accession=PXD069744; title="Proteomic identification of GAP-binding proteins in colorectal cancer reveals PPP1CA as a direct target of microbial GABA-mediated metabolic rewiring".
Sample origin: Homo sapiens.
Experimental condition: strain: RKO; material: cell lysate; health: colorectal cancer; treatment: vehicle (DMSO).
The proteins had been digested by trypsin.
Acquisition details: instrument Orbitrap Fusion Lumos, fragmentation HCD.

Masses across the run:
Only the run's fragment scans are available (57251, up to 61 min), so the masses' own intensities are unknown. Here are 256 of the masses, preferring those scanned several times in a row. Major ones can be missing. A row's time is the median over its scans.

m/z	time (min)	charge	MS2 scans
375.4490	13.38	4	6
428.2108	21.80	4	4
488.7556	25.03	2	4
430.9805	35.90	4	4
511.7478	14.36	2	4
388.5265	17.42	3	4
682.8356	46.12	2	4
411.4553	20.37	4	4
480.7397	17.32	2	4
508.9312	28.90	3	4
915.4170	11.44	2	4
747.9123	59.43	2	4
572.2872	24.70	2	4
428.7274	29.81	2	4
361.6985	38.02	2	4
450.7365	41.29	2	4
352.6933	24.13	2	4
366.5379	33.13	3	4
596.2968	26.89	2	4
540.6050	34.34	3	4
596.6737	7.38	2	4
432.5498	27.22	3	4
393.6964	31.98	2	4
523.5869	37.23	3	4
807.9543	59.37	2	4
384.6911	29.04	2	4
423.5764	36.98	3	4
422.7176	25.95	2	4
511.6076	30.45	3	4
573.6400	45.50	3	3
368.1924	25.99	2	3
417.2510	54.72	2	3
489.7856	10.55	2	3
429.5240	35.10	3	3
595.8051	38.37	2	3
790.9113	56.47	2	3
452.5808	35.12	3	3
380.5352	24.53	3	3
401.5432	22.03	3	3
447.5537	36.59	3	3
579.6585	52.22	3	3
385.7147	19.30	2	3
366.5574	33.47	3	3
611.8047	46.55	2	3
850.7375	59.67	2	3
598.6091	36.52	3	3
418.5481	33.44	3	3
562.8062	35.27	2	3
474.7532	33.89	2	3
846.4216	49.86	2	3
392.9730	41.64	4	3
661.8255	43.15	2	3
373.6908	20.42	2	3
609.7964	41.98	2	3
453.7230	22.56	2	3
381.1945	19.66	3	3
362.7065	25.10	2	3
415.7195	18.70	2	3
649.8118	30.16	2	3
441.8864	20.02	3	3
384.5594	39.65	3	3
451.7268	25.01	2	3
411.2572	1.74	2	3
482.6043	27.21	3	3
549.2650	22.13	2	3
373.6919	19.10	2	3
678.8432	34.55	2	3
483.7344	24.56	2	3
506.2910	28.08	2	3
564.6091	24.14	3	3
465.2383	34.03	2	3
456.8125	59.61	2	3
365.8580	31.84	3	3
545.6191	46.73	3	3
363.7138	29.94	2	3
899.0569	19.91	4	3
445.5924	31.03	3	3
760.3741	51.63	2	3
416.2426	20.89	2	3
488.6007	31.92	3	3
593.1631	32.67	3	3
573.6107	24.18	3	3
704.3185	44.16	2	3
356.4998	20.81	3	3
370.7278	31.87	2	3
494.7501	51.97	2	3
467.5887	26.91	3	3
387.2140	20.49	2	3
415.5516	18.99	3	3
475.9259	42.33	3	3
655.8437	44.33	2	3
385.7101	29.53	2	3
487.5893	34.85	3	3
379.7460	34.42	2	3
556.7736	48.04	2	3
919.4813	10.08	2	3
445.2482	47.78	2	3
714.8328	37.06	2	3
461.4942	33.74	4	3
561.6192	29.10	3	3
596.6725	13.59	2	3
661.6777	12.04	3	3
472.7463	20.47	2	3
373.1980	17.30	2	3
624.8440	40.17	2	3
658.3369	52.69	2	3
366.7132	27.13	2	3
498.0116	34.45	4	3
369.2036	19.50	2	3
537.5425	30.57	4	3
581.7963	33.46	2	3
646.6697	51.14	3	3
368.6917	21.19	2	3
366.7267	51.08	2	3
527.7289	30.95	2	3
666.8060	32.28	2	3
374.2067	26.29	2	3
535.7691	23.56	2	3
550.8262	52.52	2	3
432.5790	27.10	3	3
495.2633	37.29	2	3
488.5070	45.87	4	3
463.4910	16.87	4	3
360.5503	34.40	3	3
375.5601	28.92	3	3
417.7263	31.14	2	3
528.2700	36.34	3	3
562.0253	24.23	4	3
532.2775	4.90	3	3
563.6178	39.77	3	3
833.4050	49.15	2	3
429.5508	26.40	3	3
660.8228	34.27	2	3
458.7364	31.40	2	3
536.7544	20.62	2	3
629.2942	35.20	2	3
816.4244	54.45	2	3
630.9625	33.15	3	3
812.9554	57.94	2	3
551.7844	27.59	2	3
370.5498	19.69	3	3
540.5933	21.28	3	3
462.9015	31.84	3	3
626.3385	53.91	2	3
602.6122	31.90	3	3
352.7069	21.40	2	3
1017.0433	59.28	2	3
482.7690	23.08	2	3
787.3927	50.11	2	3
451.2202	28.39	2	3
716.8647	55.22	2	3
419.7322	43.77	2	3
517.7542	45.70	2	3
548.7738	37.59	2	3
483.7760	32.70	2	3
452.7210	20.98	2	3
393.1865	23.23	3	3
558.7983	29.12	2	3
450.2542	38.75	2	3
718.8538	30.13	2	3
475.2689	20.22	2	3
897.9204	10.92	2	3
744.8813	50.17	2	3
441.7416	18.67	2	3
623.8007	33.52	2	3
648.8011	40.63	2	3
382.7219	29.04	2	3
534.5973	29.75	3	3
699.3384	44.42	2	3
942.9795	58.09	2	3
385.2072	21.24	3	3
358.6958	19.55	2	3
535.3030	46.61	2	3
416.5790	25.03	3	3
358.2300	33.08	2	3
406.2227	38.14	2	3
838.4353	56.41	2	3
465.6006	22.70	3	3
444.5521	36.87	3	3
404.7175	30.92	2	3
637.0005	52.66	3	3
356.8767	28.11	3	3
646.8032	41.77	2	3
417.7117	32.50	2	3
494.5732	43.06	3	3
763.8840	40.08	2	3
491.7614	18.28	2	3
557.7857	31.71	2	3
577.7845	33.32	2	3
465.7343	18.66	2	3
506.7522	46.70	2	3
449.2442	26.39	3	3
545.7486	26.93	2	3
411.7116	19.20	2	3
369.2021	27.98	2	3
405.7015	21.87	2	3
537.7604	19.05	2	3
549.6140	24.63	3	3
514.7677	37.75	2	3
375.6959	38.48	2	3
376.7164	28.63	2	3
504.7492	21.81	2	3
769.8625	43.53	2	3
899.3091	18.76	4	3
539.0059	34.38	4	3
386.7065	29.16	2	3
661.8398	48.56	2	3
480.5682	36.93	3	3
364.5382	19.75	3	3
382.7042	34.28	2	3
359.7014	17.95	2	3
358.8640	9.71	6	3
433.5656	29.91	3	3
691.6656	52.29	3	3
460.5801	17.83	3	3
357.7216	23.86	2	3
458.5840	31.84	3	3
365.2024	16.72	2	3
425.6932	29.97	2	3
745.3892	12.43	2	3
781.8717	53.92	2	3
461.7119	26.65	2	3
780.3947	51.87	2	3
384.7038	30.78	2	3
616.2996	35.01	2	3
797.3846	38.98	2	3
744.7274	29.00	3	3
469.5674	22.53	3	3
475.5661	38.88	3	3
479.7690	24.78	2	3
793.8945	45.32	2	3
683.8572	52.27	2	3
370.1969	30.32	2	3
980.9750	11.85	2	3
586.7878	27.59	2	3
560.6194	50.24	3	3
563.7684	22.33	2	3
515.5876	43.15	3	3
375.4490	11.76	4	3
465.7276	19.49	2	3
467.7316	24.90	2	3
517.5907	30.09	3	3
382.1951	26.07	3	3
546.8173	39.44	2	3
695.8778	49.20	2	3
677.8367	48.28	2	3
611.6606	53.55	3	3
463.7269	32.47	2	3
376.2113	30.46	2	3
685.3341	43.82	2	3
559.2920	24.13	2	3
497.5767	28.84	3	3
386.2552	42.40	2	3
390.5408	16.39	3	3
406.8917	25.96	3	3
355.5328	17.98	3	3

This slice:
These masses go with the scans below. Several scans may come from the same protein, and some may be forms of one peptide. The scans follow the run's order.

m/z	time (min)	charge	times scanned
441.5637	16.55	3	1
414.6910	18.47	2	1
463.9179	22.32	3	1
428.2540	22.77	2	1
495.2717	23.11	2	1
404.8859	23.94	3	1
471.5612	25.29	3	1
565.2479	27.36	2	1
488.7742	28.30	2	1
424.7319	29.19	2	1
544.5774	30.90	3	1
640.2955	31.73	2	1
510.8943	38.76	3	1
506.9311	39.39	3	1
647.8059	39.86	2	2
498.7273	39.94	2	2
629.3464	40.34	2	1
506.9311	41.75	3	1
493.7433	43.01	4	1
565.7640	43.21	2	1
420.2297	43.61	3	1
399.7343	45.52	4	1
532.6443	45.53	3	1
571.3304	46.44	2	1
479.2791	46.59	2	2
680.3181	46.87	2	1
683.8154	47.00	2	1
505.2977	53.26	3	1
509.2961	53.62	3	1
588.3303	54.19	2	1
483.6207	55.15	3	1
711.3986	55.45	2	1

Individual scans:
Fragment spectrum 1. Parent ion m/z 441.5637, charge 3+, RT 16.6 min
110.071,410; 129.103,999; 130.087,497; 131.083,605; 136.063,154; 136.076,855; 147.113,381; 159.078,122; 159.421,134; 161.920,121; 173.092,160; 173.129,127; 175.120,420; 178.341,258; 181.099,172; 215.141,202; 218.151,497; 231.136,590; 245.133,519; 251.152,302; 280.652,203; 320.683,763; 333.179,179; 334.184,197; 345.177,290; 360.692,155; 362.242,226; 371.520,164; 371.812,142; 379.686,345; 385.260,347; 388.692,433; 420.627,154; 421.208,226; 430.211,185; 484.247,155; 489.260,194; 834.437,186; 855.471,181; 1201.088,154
Fragment matches: 129.10 [y(1)-H2O] | 245.13 [b(4)^2+] | 218.15 [y(2)] | 130.09 [y(1)-NH3] | 388.69 [b(7)^2+] | 110.07 [imm H] | 147.11 [y(1)] | 379.69 [b(7)-H2O^2+] | 251.15 [b(2)] | 345.18 [b(6)^2+] | 280.65 [b(5)^2+] | 489.26 [b(4)] | 834.44 [y(8)] | 430.21 [b(8)-H2O^2+] | 333.18 [y(3)]
Sequence: HLTHAQ(+0.98)STLDAK (confidence 0.98)
Source protein: 3-beta-hydroxysteroid-Delta(8),Delta(7)-isomerase (EBP, Q15125)

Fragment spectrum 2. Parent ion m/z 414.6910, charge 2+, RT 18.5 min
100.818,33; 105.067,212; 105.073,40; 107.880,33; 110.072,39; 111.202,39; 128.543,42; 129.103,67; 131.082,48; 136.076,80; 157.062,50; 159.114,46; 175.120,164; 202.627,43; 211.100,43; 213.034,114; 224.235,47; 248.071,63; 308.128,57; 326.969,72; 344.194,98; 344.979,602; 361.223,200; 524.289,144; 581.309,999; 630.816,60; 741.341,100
Fragment matches: 581.31 [y(5)] | 361.22 [y(3)] | 175.12 [y(1)] | 524.29 [y(4)] | 741.34 [y(6)] | 344.19 [y(3)-NH3] | 136.08 [imm Y] | 248.07 [b(2)] | 308.13 [int GYS]
Sequence: SC(+57.02)GYSVR (confidence 0.99)
Source protein: ATP-dependent RNA helicase A (DHX9, Q08211)

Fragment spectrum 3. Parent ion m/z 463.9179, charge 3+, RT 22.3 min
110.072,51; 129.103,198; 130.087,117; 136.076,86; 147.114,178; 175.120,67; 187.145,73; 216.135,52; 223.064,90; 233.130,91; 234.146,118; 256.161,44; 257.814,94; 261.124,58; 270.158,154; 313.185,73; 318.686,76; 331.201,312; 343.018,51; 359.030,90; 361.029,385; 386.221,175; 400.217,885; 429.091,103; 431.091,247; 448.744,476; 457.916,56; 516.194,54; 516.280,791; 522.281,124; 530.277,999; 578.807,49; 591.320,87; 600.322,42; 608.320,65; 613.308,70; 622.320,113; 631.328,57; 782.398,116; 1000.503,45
Fragment matches: 530.28 [b(8)^2+] | 400.22 [b(6)^2+] | 448.74 [b(7)^2+] | 331.20 [y(3)] | 129.10 [y(1)-H2O] | 147.11 [y(1)] | 270.16 [b(4)^2+] | 522.28 [b(4)-NH3] | 234.15 [y(2)] | 130.09 [y(1)-NH3] | 782.40 [b(6)-NH3] | 622.32 [b(10)^2+] | 233.13 [int PY-CO] | 591.32 [y(5)] | 136.08 [imm Y] | 318.69 [b(5)^2+] | 613.31 [b(10)-H2O^2+] | 608.32 [y(10)-H2O^2+] | 261.12 [int PY] | 457.92 [parent-H2O^3+] | 216.14 [y(2)-H2O] | 578.81 [b(9)^2+]
Sequence: RRPQ(+0.98)PYPYPSK (confidence 0.95)
Source protein: Thioredoxin-related transmembrane protein 1 (TMX1, Q9H3N1)

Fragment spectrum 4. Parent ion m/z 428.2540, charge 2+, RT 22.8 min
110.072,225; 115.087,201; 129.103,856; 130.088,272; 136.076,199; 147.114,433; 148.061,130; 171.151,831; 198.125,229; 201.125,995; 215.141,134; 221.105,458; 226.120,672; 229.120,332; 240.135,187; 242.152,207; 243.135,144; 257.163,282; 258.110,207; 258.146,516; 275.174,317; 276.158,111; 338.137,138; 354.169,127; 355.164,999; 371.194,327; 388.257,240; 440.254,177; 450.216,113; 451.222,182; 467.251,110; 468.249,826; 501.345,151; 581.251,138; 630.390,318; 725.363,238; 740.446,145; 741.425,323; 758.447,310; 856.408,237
Fragment matches: 355.16 [b(3)] | 129.10 [y(1)-H2O] | 468.25 [b(4)] | 226.12 [b(2)] | 258.15 [y(2)-NH3] | 147.11 [y(1)] | 371.19 [int QEI] | 741.43 [y(6)-NH3] | 630.39 [y(5)] | 275.17 [y(2)] | 758.45 [y(6)] | 257.16 [y(2)-H2O] | 130.09 [y(1)-NH3] | 388.26 [y(3)] | 198.13 [a(2)] | 242.15 [int IQ] | 258.11 [int QE] | 451.22 [b(4)-NH3] | 440.25 [a(4)] | 501.35 [y(4)] | 243.14 [int EI] | 338.14 [b(3)-NH3] | 215.14 [int EI-CO]
Sequence: PQEIIQK (confidence 0.98)

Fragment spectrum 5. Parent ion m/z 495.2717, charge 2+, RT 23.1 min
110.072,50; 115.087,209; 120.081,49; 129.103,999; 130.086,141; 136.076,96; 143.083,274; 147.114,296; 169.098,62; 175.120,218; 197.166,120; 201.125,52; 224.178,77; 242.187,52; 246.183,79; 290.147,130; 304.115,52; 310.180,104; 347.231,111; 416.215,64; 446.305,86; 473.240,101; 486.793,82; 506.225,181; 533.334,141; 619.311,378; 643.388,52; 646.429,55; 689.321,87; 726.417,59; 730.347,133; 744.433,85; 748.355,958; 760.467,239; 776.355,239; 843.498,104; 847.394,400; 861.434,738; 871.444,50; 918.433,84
Fragment matches: 748.36 [y(6)] | 861.43 [y(7)] | 619.31 [y(5)] | 175.12 [y(1)] | 506.23 [y(4)] | 730.35 [y(6)-H2O] | 290.15 [y(2)] | 224.18 [b(2)-H2O] | 242.19 [b(2)]
Sequence: KLELSEN(+0.98)R (confidence 0.99)
Source protein: Acidic leucine-rich nuclear phosphoprotein 32 family member B (ANP32B, Q92688)

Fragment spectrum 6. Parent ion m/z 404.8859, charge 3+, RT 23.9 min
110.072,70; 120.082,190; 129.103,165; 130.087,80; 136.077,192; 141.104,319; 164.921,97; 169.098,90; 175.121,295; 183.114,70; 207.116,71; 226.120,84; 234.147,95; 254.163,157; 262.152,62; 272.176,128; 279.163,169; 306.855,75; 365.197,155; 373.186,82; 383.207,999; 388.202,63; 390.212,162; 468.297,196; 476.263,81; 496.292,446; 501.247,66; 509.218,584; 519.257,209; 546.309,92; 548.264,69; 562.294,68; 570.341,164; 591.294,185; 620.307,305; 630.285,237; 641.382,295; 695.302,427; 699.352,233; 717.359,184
Fragment matches: 383.21 [b(3)] | 496.29 [b(4)] | 620.31 [y(5)] | 175.12 [y(1)] | 699.35 [y(6)-H2O] | 519.26 [y(4)] | 468.30 [a(4)] | 717.36 [y(6)] | 390.21 [y(3)] | 254.16 [b(2)] | 365.20 [b(3)-H2O] | 373.19 [y(3)-NH3] | 501.25 [y(4)-H2O] | 262.15 [y(2)]
Sequence: RPEIPTEQSR (confidence 0.99)
Source protein: ER membrane protein complex subunit 1 (EMC1, Q8N766)

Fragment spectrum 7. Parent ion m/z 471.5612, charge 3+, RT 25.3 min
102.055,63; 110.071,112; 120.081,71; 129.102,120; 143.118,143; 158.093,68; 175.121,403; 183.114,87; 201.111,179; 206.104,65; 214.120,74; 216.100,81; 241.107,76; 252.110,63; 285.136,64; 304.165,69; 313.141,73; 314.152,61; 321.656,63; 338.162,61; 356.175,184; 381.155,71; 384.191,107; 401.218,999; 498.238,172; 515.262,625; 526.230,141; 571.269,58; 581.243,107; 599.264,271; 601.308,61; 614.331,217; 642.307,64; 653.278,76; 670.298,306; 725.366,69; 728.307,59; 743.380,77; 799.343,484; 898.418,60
Fragment matches: 401.22 [y(3)] | 515.26 [y(4)] | 799.34 [b(7)] | 175.12 [y(1)] | 670.30 [b(6)] | 599.26 [b(5)] | 614.33 [y(5)] | 356.18 [b(3)] | 201.11 [y(3)^2+] | 498.24 [y(4)-NH3] | 110.07 [imm H] | 384.19 [y(3)-NH3] | 743.38 [y(6)] | 653.28 [b(6)-NH3] | 214.12 [int VN] | 381.16 [int HNE] | 120.08 [imm F] | 304.17 [y(2)] | 725.37 [y(6)-H2O] | 158.09 [y(1)-NH3] | 642.31 [a(6)] | 285.14 [int FH] | 102.06 [imm E] | 252.11 [int HN] | 338.16 [b(3)-H2O] | 898.42 [b(8)] | 571.27 [a(5)]
Sequence: AFHNEAQ(+0.98)VNPER (confidence 0.99)
Source protein: T-complex protein 1 subunit alpha (TCP1, P17987)

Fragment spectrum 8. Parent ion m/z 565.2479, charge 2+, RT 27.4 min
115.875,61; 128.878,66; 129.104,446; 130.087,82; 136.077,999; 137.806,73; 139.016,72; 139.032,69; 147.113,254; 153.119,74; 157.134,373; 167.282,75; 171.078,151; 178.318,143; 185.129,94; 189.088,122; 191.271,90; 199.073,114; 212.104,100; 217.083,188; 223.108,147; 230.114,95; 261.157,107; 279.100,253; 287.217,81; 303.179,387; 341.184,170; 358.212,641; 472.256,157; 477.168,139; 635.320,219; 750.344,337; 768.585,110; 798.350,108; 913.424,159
Fragment matches: 136.08 [imm Y] | 358.21 [y(3)] | 129.10 [y(1)-H2O] | 750.34 [y(6)] | 147.11 [y(1)] | 279.10 [int YD] | 635.32 [y(5)] | 217.08 [b(2)] | 341.18 [y(3)-NH3] | 913.42 [y(7)] | 472.26 [y(4)] | 477.17 [b(4)-H2O] | 189.09 [a(2)] | 199.07 [b(2)-H2O] | 261.16 [y(2)] | 212.10 [int NP] | 130.09 [y(1)-NH3]
Sequence: ESYDYNPNK (confidence 0.99)
Source protein: Polycomb protein EED (EED, O75530)

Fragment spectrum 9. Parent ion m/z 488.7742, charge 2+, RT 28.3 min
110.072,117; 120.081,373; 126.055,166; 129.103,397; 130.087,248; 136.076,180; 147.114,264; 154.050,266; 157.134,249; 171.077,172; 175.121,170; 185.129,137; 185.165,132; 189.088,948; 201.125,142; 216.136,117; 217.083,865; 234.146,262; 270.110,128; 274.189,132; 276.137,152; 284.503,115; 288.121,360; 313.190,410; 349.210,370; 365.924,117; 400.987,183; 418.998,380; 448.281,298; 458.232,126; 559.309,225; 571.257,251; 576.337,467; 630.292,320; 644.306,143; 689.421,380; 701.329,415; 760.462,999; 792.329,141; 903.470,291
Fragment matches: 760.46 [y(7)] | 189.09 [a(2)] | 217.08 [b(2)] | 576.34 [y(5)] | 313.19 [int AIQ] | 129.10 [y(1)-H2O] | 689.42 [y(6)] | 349.21 [y(3)] | 288.12 [b(3)] | 448.28 [y(4)] | 147.11 [y(1)] | 157.13 [int AI-CO] | 130.09 [y(1)-NH3] | 559.31 [y(5)-NH3] | 201.13 [int VT] | 185.13 [int AI] | 270.11 [b(3)-H2O]
Sequence: SEAIQVTTK (confidence 0.99)
Source protein: Dihydroxyacetone phosphate acyltransferase (GNPAT, O15228)

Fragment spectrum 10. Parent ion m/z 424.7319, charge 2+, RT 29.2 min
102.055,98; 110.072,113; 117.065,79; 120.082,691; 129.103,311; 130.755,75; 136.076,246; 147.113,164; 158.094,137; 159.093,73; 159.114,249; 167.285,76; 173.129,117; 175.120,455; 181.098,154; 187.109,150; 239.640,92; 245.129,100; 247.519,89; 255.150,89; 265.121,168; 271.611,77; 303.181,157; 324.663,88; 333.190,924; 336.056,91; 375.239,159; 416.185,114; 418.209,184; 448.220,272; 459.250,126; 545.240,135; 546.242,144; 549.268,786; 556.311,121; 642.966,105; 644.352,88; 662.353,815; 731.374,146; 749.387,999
Fragment matches: 749.39 [y(7)] | 333.19 [y(3)] | 662.35 [y(6)] | 549.27 [y(5)] | 175.12 [y(1)] | 448.22 [y(4)] | 159.11 [a(2)] | 187.11 [b(2)] | 731.37 [y(7)-H2O] | 158.09 [y(1)-NH3]
Sequence: VSLTDTGR (confidence 0.99)
Source protein: Type-1 angiotensin II receptor-associated protein (AGTRAP, Q6RW13)

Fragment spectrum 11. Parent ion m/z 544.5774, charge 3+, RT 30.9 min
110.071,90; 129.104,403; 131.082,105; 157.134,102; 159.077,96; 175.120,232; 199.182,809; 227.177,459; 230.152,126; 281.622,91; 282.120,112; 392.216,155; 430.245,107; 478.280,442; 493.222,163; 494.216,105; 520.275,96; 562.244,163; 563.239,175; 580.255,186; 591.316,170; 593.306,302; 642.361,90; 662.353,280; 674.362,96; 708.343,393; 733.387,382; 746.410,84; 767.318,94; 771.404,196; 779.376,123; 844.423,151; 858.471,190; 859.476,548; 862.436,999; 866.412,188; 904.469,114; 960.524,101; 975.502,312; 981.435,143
Fragment matches: 478.28 [y(4)] | 708.34 [y(6)] | 593.31 [y(5)] | 175.12 [y(1)] | 866.41 [y(8)] | 580.26 [b(6)] | 493.22 [b(5)] | 562.24 [b(6)-H2O] | 981.44 [y(9)] | 779.38 [y(7)] | 282.12 [b(3)] | 281.62 [b(6)-H2O^2+] | 110.07 [imm H]
Sequence: HSGPNSADSAN(+0.98)DGFVR (confidence 0.99)
Source protein: Heterogeneous nuclear ribonucleoprotein F (HNRNPF, P52597)

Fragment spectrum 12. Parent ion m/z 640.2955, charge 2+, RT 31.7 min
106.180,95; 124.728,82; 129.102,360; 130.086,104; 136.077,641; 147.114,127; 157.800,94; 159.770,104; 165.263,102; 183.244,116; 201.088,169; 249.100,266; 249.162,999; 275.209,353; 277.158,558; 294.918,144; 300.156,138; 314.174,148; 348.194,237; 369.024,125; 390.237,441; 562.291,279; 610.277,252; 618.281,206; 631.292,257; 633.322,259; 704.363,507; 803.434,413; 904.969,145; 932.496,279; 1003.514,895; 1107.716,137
Fragment matches: none
Sequence: no peptide assigned

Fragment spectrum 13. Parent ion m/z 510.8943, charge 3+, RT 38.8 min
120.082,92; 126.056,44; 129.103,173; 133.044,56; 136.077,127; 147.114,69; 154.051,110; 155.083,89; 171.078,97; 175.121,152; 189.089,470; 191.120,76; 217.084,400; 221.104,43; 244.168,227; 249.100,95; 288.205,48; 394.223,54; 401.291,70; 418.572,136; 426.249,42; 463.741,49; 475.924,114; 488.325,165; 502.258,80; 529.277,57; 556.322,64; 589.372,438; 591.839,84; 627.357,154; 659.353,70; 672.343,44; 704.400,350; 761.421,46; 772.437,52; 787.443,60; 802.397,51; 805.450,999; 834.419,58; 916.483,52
Fragment matches: 244.17 [y(2)] | 129.10 [y(1)-H2O] | 136.08 [imm Y] | 147.11 [y(1)] | 133.04 [imm C(cam)] | 463.74 [y(8)^2+]
Sequence: EAC(+57.02)DQ(+0.98)HGPDLYPK (confidence 0.45); none of these (confidence 0.55)
Source protein: Oxygen-dependent coproporphyrinogen-III oxidase, mitochondrial (CPOX, P36551), if the peptide is right

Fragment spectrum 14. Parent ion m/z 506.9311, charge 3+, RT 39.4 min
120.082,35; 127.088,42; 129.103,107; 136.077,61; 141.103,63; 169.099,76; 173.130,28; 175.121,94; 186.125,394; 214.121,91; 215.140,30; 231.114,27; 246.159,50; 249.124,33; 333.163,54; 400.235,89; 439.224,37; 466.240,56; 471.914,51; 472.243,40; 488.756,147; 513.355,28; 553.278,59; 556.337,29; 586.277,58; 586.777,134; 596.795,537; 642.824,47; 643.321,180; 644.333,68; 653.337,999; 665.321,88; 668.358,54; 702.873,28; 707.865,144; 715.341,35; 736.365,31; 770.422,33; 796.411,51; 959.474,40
Fragment matches: 653.34 [y(10)^2+] | 596.80 [y(9)^2+] | 186.13 [a(2)] | 488.76 [y(7)^2+] | 175.12 [y(1)] | 214.12 [b(2)] | 400.24 [y(3)] | 644.33 [y(10)-H2O^2+] | 136.08 [imm Y] | 553.28 [y(8)^2+] | 668.36 [y(5)-NH3] | 796.41 [y(6)-NH3] | 959.47 [y(7)-NH3] | 556.34 [y(4)] | 702.87 [y(11)^2+]
Sequence: NVLSEYQQ(+0.98)RPQR (confidence 0.80); NVLSEYQ(+0.98)QRPQR (confidence 0.15)
The fragments leave the site open.
Source protein: Uridine phosphorylase 1 (UPP1, Q16831)

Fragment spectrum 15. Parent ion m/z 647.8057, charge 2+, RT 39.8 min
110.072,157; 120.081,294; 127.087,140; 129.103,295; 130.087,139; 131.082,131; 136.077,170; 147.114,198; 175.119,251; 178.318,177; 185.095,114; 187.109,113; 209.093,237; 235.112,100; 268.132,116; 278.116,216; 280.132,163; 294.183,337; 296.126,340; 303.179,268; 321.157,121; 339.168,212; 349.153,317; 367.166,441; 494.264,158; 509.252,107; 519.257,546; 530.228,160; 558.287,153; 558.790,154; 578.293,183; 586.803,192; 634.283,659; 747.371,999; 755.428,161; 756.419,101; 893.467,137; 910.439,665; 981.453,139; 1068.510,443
Fragment matches: 747.37 [y(6)] | 910.44 [y(7)] | 634.28 [y(5)] | 519.26 [y(4)] | 1068.51 [y(9)] | 367.17 [b(4)-H2O] | 296.13 [b(3)-H2O] | 303.18 [y(2)] | 175.12 [y(1)] | 209.09 [b(2)-H2O] | 136.08 [imm Y] | 530.23 [b(5)-H2O] | 981.45 [y(8)] | 185.10 [int PS] | 235.11 [int AY]
Sequence: EPSAYLDSEQR (confidence 0.99)
Source protein: ATP-binding cassette sub-family E member 1 (ABCE1, P61221)

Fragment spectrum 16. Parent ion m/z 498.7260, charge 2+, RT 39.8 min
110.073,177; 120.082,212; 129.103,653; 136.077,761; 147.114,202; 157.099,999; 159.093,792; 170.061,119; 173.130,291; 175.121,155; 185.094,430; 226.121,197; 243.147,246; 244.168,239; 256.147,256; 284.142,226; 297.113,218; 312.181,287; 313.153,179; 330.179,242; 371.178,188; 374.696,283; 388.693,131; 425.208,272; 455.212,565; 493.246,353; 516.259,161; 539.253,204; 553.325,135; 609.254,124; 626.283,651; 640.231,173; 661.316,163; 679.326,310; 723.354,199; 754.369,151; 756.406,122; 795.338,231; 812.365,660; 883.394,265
Fragment matches: 157.10 [a(2)] | 159.09 [imm W] | 136.08 [imm Y] | 812.37 [y(6)] | 626.28 [y(5)] | 455.21 [y(7)^2+] | 185.09 [b(2)] | 493.25 [int SNKY] | 425.21 [y(3)] | 256.15 [int PW-CO] | 243.15 [int NK] | 330.18 [int SNK] | 795.34 [y(6)-NH3] | 284.14 [int PW] | 297.11 [y(2)] | 539.25 [y(4)] | 371.18 [b(3)] | 516.26 [int WSNK] | 609.25 [y(5)-NH3]
Sequence: SPWSNKYD (confidence 0.90)
Source protein: F-actin-capping protein subunit beta (CAPZB, P47756)

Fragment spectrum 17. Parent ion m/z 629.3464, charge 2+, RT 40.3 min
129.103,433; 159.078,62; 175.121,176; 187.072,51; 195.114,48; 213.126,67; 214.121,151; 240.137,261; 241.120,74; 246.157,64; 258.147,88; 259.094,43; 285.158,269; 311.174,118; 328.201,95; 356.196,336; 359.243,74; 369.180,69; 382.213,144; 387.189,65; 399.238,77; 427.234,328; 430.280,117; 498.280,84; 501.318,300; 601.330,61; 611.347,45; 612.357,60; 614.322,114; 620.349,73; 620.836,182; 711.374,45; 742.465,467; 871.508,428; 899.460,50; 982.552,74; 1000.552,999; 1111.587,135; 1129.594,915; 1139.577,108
Fragment matches: 1000.55 [y(9)] | 1129.59 [y(10)] | 742.47 [y(7)] | 871.51 [y(8)] | 501.32 [y(5)] | 240.14 [b(2)-H2O] | 620.84 [parent-NH3^2+] | 175.12 [y(1)] | 1111.59 [y(10)-H2O] | 430.28 [y(4)] | 258.15 [b(2)] | 359.24 [y(3)] | 241.12 [b(2)-NH3] | 620.35 [parent-H2O^2+] | 369.18 [b(3)-H2O] | 387.19 [b(3)] | 246.16 [y(2)] | 612.36 [y(6)-NH3] | 899.46 [b(8)] | 259.09 [int EE]
Sequence: KEEELQAALAR (confidence 0.99)
Source protein: Myosin-9 (MYH9, P35579) (or a close relative)

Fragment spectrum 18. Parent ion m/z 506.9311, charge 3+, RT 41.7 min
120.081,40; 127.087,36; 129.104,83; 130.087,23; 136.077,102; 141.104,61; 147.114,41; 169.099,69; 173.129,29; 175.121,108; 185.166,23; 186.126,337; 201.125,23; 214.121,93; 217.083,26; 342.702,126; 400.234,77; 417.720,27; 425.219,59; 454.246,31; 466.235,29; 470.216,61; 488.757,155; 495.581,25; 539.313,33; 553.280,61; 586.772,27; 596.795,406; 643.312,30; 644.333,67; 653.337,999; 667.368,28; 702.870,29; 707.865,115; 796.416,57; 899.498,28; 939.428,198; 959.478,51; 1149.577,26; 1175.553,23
Fragment matches: 653.34 [y(10)^2+] | 596.80 [y(9)^2+] | 186.13 [a(2)] | 488.76 [y(7)^2+] | 342.70 [y(5)^2+] | 175.12 [y(1)] | 136.08 [imm Y] | 214.12 [b(2)] | 400.23 [y(3)] | 644.33 [y(10)-H2O^2+] | 553.28 [y(8)^2+] | 796.42 [y(6)-NH3] | 959.48 [y(7)-NH3] | 539.31 [y(4)-NH3] | 173.13 [int LS-CO] | 702.87 [y(11)^2+] | 667.37 [y(5)-NH3] | 217.08 [int SE] | 1175.55 [y(9)-NH3] | 201.13 [int LS]
Sequence: NVLSEYQ(+0.98)QRPQR (confidence 0.90); NVLSEYQQ(+0.98)RPQR (confidence 0.05)
The fragments leave the site open.
Source protein: Uridine phosphorylase 1 (UPP1, Q16831)

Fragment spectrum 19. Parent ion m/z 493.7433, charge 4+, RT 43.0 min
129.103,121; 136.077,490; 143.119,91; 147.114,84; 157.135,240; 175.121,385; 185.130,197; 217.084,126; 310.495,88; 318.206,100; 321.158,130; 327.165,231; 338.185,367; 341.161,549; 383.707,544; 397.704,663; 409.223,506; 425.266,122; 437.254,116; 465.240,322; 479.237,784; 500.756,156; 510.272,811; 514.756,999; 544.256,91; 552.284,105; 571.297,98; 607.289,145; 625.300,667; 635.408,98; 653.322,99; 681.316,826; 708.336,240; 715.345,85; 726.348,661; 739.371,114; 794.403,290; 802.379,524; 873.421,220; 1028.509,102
Fragment matches: 510.27 [y(4)] | 625.30 [y(5)] | 726.35 [y(6)] | 409.22 [y(3)] | 136.08 [imm Y] | 175.12 [y(1)] | 338.19 [y(2)] | 708.34 [y(6)-H2O] | 607.29 [y(5)-H2O] | 321.16 [y(2)-NH3]
Sequence: (+57.02)-HEMPPHIYAITDTAYR (confidence 0.25); HEM(+57.02)PPHIYAITDTAYR (confidence 0.10); none of these (confidence 0.65)
The fragments leave the site open.
Source protein: Myosin-9 (MYH9, P35579), if the peptide is right

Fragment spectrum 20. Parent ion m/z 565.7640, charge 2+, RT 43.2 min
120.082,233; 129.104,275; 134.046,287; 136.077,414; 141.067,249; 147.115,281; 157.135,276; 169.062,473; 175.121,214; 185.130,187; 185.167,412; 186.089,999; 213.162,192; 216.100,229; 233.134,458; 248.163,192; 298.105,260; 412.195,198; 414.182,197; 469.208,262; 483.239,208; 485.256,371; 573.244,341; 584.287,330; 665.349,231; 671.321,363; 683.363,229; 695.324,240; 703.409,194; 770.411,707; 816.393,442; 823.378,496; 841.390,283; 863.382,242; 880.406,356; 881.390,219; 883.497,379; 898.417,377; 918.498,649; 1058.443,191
Fragment matches: 186.09 [b(2)] | 169.06 [b(2)-NH3] | 816.39 [y(7)] | 898.42 [b(8)] | 880.41 [b(8)-H2O] | 584.29 [int PTHFT] | 134.05 [y(1)] | 298.11 [b(3)-NH3] | 120.08 [imm F] | 881.39 [b(8)-NH3] | 483.24 [int PTHF]
Sequence: ANEPTHFTVD (confidence 0.70); none of these (confidence 0.30)
Source protein: Filamin-B (FLNB, O75369), if the peptide is right

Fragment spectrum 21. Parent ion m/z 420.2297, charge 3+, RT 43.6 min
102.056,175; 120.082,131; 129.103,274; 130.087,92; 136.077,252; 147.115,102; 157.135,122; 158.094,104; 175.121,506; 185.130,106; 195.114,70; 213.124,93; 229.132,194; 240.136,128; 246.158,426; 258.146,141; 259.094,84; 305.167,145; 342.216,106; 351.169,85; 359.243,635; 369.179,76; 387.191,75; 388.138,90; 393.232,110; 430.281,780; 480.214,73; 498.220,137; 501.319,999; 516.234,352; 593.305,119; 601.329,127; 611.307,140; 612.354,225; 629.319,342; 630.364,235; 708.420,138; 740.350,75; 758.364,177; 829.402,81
Relative to scan 17, this peptide measures about 0.99 Da heavier. Shared peaks include scan 17's b(2), b(3), y(1), y(2), y(3), y(4) and y(5).
Fragment matches: 501.32 [y(5)] | 430.28 [y(4)] | 359.24 [y(3)] | 175.12 [y(1)] | 246.16 [y(2)] | 516.23 [b(4)] | 629.32 [b(5)] | 630.36 [y(6)] | 229.13 [y(2)-NH3] | 758.36 [b(6)] | 102.06 [imm E] | 258.15 [b(2)] | 611.31 [b(5)-H2O] | 498.22 [b(4)-H2O] | 240.14 [b(2)-H2O] | 157.14 [int AL-CO] | 185.13 [int AL] | 342.22 [y(3)-NH3] | 158.09 [y(1)-NH3] | 388.14 [int EEE] | 259.09 [int EE] | 829.40 [b(7)] | 369.18 [b(3)-H2O] | 387.19 [b(3)] | 740.35 [b(6)-H2O]
Sequence: KEEELQ(+0.98)AALAR (confidence 0.99)
Source protein: Myosin-9 (MYH9, P35579) (or a close relative)

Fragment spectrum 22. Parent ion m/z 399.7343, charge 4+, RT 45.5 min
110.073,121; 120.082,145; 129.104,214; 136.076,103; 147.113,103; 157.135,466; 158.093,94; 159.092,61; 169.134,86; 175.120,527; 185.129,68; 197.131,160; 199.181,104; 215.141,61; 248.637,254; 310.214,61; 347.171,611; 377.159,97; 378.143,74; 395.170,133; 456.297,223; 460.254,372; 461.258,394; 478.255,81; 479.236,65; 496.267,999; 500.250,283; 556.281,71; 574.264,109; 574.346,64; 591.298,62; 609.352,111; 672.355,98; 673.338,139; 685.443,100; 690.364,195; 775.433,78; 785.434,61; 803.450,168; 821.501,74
Fragment matches: 496.27 [y(4)] | 175.12 [y(1)] | 157.14 [a(2)] | 248.64 [y(4)^2+] | 395.17 [int QEH] | 110.07 [imm H] | 609.35 [y(5)] | 377.16 [int QEH-H2O] | 158.09 [y(1)-NH3] | 478.26 [y(4)-H2O] | 821.50 [y(7)] | 185.13 [b(2)] | 479.24 [y(4)-NH3]
Sequence: AIQEHPVVLLPSHR (confidence 0.90)
Source protein: Dihydroxyacetone phosphate acyltransferase (GNPAT, O15228)

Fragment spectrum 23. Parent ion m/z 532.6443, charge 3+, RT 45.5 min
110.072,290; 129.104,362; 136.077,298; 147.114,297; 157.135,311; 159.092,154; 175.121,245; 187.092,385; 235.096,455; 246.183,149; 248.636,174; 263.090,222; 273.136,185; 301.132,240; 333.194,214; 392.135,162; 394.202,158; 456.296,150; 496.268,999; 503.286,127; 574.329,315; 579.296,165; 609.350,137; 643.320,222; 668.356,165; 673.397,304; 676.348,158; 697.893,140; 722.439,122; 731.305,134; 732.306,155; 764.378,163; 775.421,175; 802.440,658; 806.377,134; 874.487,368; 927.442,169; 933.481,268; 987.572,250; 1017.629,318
Same neutral mass as scan 22, in a different charge state and at about the same time. Recurring here: that scan's y(1), y(4), y(4)^2+ and y(5).
Fragment matches: 496.27 [y(4)] | 874.49 [b(8)] | 1017.63 [y(9)] | 157.14 [a(2)] | 110.07 [imm H] | 987.57 [b(9)] | 175.12 [y(1)] | 775.42 [b(7)] | 248.64 [y(4)^2+] | 579.30 [b(5)] | 676.35 [b(6)] | 697.89 [y(12)-NH3^2+] | 609.35 [y(5)] | 722.44 [y(6)]
Sequence: AIQEHPVVLLPSHR (confidence 0.99)
Source protein: Dihydroxyacetone phosphate acyltransferase (GNPAT, O15228)
Another precursor seems to contribute: MMEVAAADVK/2 at m/z 532.76, with 147.11 [y(1)] | 246.18 [y(2)] | 263.09 [b(2)] | 392.14 [b(3)] | 503.29 [y(5)] | 574.33 [y(6)] | 673.40 [y(7)] | 802.44 [y(8)] | 933.48 [y(9)]

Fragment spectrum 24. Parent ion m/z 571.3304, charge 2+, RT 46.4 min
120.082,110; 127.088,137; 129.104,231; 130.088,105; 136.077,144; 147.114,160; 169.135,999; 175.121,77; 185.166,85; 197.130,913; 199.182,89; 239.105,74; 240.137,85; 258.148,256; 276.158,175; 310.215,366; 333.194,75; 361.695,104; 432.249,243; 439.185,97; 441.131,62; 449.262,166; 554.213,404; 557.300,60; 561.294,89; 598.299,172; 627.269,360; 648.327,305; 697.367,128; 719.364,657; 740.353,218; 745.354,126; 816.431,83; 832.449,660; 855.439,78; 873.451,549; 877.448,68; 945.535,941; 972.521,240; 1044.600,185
Fragment matches: 169.14 [a(2)] | 945.54 [y(9)] | 197.13 [b(2)] | 832.45 [y(8)] | 719.36 [y(7)] | 310.22 [b(3)] | 648.33 [y(6)] | 258.15 [y(2)-H2O] | 432.25 [y(4)] | 129.10 [y(1)-H2O] | 1044.60 [y(10)] | 276.16 [y(2)] | 147.11 [y(1)] | 130.09 [y(1)-NH3] | 561.29 [y(5)]
Sequence: PVIIASEGVEK (confidence 0.99)
Source protein: Signal recognition particle subunit SRP54 (SRP54, P61011)

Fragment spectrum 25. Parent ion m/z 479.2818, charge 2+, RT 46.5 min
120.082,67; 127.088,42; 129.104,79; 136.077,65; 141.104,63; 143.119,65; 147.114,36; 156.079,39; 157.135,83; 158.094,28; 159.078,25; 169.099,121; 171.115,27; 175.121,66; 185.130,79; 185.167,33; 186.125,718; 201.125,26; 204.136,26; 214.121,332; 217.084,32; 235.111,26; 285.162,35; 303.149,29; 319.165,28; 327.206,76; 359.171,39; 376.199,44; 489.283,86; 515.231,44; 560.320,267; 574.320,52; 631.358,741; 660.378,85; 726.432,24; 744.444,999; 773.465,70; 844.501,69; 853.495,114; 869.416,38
Fragment matches: 744.44 [y(7)] | 631.36 [y(6)] | 186.13 [a(2)] | 214.12 [b(2)] | 560.32 [y(5)] | 489.28 [y(4)] | 157.14 [int IA-CO] | 185.13 [int IA] | 327.21 [b(3)] | 175.12 [y(1)] | 376.20 [y(3)] | 359.17 [y(3)-NH3] | 158.09 [y(1)-NH3] | 726.43 [y(7)-H2O]
Sequence: NVIAALNSR (confidence 0.99)
Source protein: ER membrane protein complex subunit 1 (EMC1, Q8N766)

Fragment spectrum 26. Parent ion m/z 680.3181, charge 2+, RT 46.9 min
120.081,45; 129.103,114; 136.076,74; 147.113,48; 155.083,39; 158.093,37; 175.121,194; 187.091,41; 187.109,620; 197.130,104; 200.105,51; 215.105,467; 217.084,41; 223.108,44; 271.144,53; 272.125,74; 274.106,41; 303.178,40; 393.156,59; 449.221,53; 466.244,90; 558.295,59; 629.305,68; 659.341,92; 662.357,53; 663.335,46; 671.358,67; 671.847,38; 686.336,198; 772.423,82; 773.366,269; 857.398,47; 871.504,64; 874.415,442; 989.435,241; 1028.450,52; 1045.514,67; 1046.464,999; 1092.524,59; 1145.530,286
Fragment matches: 1046.46 [y(9)] | 187.11 [a(2)] | 215.11 [b(2)] | 874.42 [y(7)] | 1145.53 [y(10)] | 773.37 [y(6)] | 989.44 [y(8)] | 686.34 [y(5)] | 175.12 [y(1)] | 466.24 [y(3)] | 136.08 [imm Y] | 272.13 [int VGD] | 629.31 [y(4)] | 449.22 [y(3)-NH3] | 1028.45 [y(9)-H2O] | 857.40 [y(7)-NH3] | 217.08 [int DT] | 274.11 [int GDT] | 303.18 [y(2)] | 158.09 [y(1)-NH3]
Sequence: DVVGDTSGYYQR (confidence 0.99)
Source protein: Annexin A5 (ANXA5, P08758)

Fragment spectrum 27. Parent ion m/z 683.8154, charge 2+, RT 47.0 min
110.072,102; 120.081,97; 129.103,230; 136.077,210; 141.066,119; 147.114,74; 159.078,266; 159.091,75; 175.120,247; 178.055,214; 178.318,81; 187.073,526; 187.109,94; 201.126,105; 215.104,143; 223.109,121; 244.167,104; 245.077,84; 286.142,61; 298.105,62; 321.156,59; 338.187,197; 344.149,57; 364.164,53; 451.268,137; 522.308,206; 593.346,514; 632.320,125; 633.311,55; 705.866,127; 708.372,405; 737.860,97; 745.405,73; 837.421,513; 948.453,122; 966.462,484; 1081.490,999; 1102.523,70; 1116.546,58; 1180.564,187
Fragment matches: 1081.49 [y(9)] | 187.07 [b(2)] | 593.35 [y(5)] | 837.42 [y(7)] | 966.46 [y(8)] | 708.37 [y(6)] | 159.08 [a(2)] | 175.12 [y(1)] | 136.08 [imm Y] | 522.31 [y(4)] | 338.19 [y(2)] | 1180.56 [y(10)] | 215.10 [int VD] | 451.27 [y(3)] | 948.45 [y(8)-H2O] | 187.11 [int VD-CO] | 245.08 [int DE] | 286.14 [b(3)] | 321.16 [y(2)-NH3] | 344.15 [int EVD]
Sequence: GEVDEEDAALYR (confidence 0.99)
Source protein: Chaperone Ric-8A (RIC8A, Q9NPQ8)

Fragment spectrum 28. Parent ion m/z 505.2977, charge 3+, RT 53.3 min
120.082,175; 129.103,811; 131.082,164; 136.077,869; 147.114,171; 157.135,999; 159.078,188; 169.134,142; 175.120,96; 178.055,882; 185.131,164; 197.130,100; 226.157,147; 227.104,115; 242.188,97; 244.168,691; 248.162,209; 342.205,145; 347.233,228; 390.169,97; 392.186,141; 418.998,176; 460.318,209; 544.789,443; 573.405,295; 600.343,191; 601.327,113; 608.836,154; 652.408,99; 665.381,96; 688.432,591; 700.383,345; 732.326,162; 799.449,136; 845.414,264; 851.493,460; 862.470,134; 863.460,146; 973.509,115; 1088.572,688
Fragment matches: 157.14 [a(2)] | 136.08 [imm Y] | 129.10 [y(1)-H2O] | 244.17 [y(2)] | 1088.57 [y(9)] | 544.79 [y(9)^2+] | 600.34 [y(5)] | 147.11 [y(1)] | 185.13 [b(2)] | 732.33 [int PQ(+0.98)YVDQ] | 608.84 [y(10)^2+] | 226.16 [y(2)-H2O] | 392.19 [int Q(+0.98)YV] | 862.47 [y(7)] | 973.51 [y(8)-H2O] | 227.10 [int PQ(+0.98)] | 652.41 [b(6)] | 390.17 [int PQ(+0.98)Y] | 242.19 [int IK] | 665.38 [y(11)^2+]
Sequence: AIIKPQ(+0.98)YVDQIPK (confidence 0.75); AIIKPQYVDQ(+0.98)IPK (confidence 0.20)
The fragments leave the site open.
Source protein: ATP-binding cassette sub-family E member 1 (ABCE1, P61221)

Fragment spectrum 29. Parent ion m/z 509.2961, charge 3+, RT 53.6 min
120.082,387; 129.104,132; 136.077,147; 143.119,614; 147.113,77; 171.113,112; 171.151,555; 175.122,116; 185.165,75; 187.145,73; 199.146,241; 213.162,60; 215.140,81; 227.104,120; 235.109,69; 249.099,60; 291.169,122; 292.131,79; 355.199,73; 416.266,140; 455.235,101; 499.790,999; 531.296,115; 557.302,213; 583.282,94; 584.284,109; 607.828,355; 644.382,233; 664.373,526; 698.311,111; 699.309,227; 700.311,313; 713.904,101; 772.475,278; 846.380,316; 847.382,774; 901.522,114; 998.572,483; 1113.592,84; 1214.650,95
Fragment matches: 499.79 [y(8)^2+] | 171.15 [a(2)] | 664.37 [y(11)^2+] | 998.57 [y(8)] | 607.83 [y(10)^2+] | 772.48 [y(6)] | 199.15 [b(2)] | 644.38 [y(5)] | 557.30 [y(9)^2+] | 416.27 [y(3)] | 227.10 [int PE] | 175.12 [y(1)] | 531.30 [y(4)] | 901.52 [y(7)] | 713.90 [y(12)^2+] | 1214.65 [y(10)] | 1113.59 [y(9)] | 215.14 [int IT] | 185.17 [int VI-CO] | 355.20 [int PEK] | 187.15 [int IT-CO] | 213.16 [int VI]
Sequence: VVITDPEKLDQIR (confidence 0.99)
Source protein: T-complex protein 1 subunit alpha (TCP1, P17987)

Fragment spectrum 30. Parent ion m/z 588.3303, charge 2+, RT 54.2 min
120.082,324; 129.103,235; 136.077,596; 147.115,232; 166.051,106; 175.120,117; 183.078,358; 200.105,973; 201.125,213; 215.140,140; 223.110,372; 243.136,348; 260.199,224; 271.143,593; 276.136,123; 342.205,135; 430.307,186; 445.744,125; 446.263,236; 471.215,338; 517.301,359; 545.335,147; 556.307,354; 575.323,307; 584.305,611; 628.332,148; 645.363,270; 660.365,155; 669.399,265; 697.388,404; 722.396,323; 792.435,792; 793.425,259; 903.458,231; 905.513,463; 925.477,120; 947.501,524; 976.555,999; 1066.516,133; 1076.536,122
Fragment matches: 976.56 [y(9)] | 200.11 [b(2)] | 792.44 [y(7)] | 271.14 [b(3)] | 905.51 [y(8)] | 517.30 [y(5)] | 183.08 [b(2)-NH3] | 243.14 [int EL] | 120.08 [imm F] | 645.36 [y(6)] | 446.26 [y(4)] | 129.10 [y(1)-H2O] | 147.12 [y(1)] | 260.20 [y(2)] | 628.33 [y(6)-NH3] | 215.14 [int EL-CO] | 276.14 [int FQ]
Sequence: AQALFQAGELK (confidence 0.99)
Source protein: Annexin A5 (ANXA5, P08758)

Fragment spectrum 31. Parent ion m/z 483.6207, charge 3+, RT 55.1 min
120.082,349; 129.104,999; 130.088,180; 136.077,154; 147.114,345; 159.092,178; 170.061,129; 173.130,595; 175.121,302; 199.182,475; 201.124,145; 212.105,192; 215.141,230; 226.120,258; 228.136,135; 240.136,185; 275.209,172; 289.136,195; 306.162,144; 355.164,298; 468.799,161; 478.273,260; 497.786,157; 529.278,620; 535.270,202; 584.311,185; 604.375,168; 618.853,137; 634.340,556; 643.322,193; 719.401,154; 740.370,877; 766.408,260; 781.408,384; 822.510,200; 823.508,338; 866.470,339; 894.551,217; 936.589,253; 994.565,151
Fragment matches: none
Sequence: no reliable match

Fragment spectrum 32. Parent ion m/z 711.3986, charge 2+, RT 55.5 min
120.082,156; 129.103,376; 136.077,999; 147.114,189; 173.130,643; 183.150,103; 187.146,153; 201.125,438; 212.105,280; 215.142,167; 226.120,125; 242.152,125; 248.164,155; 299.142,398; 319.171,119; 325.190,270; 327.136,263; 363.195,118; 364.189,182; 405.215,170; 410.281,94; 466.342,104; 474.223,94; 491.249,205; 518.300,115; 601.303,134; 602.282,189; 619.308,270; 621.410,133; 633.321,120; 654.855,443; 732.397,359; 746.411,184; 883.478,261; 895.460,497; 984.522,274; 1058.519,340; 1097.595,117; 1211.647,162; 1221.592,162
Fragment matches: 654.86 [y(12)^2+] | 129.10 [y(1)-H2O] | 984.52 [y(9)] | 325.19 [b(3)] | 883.48 [y(8)] | 147.11 [y(1)] | 746.41 [y(7)] | 405.22 [y(4)] | 1211.65 [y(11)] | 633.32 [y(6)] | 1097.60 [y(10)] | 518.30 [y(5)] | 183.15 [a(2)]
Sequence: LPNLTHLN(+0.98)LSGNK (confidence 0.98)
Source protein: Acidic leucine-rich nuclear phosphoprotein 32 family member B (ANP32B, Q92688)

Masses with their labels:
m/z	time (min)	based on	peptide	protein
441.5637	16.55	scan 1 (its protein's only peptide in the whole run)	HLTHAQ(+0.98)STLDAK	EBP (rests on one peptide)
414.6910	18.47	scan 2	SC(+57.02)GYSVR	DHX9
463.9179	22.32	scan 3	RRPQ(+0.98)PYPYPSK	TMX1
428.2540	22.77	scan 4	PQEIIQK	-
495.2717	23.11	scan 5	KLELSEN(+0.98)R	ANP32B
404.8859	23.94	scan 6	RPEIPTEQSR	EMC1
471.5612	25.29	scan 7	AFHNEAQ(+0.98)VNPER	TCP1
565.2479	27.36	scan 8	ESYDYNPNK	EED
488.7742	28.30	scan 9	SEAIQVTTK	GNPAT
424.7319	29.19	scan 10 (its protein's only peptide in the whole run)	VSLTDTGR	AGTRAP (rests on one peptide)
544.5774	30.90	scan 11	HSGPNSADSAN(+0.98)DGFVR	HNRNPF
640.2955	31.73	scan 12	unassigned	-
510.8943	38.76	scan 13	EAC(+57.02)DQ(+0.98)HGPDLYPK (only a guess)	CPOX, if the peptide is right
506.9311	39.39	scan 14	NVLSEYQQ(+0.98)RPQR (site uncertain)	UPP1
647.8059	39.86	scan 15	EPSAYLDSEQR	ABCE1
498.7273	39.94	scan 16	SPWSNKYD	CAPZB
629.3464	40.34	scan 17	KEEELQAALAR	MYH9 (or a close relative)
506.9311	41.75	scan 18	NVLSEYQ(+0.98)QRPQR (site uncertain)	UPP1
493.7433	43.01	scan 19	(+57.02)-HEMPPHIYAITDTAYR (only a guess)	MYH9, if the peptide is right
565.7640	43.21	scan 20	ANEPTHFTVD (uncertain)	FLNB, if the peptide is right
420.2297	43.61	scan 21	KEEELQ(+0.98)AALAR	MYH9 (or a close relative)
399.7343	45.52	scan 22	AIQEHPVVLLPSHR	GNPAT
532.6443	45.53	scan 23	AIQEHPVVLLPSHR	GNPAT
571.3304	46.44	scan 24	PVIIASEGVEK	SRP54
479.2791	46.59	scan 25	NVIAALNSR	EMC1
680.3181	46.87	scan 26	DVVGDTSGYYQR	ANXA5
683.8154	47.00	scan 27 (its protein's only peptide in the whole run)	GEVDEEDAALYR	RIC8A (rests on one peptide)
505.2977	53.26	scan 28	AIIKPQ(+0.98)YVDQIPK (site uncertain)	ABCE1
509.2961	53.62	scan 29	VVITDPEKLDQIR	TCP1
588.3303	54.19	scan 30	AQALFQAGELK	ANXA5
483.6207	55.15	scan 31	unassigned	-
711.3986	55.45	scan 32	LPNLTHLN(+0.98)LSGNK	ANP32B

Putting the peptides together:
- Scans 5 and 32: 2 peptides of Acidic leucine-rich nuclear phosphoprotein 32 family member B (ANP32B, Q92688). These scans cover residues 68-75 and 87-99 of its 251 residues.
- Scans 6 and 25: 2 peptides of ER membrane protein complex subunit 1 (EMC1, Q8N766). These scans cover residues 61-69 and 882-891 of its 993 residues.
- Scans 7 and 29: 2 peptides of T-complex protein 1 subunit alpha (TCP1, P17987). These scans cover residues 252-264 and 469-480 of its 556 residues.
- Scans 9, 22 and 23: 2 peptides of Dihydroxyacetone phosphate acyltransferase (GNPAT, O15228). These scans cover residues 150-163 and 546-554 of its 680 residues.
- Scans 15 and 28: 2 peptides of ATP-binding cassette sub-family E member 1 (ABCE1, P61221). These scans cover residues 166-178 and 487-497 of its 599 residues.
- Scans 26 and 30: 2 peptides of Annexin A5 (ANXA5, P08758). These scans cover residues 140-151 and 176-186 of its 320 residues.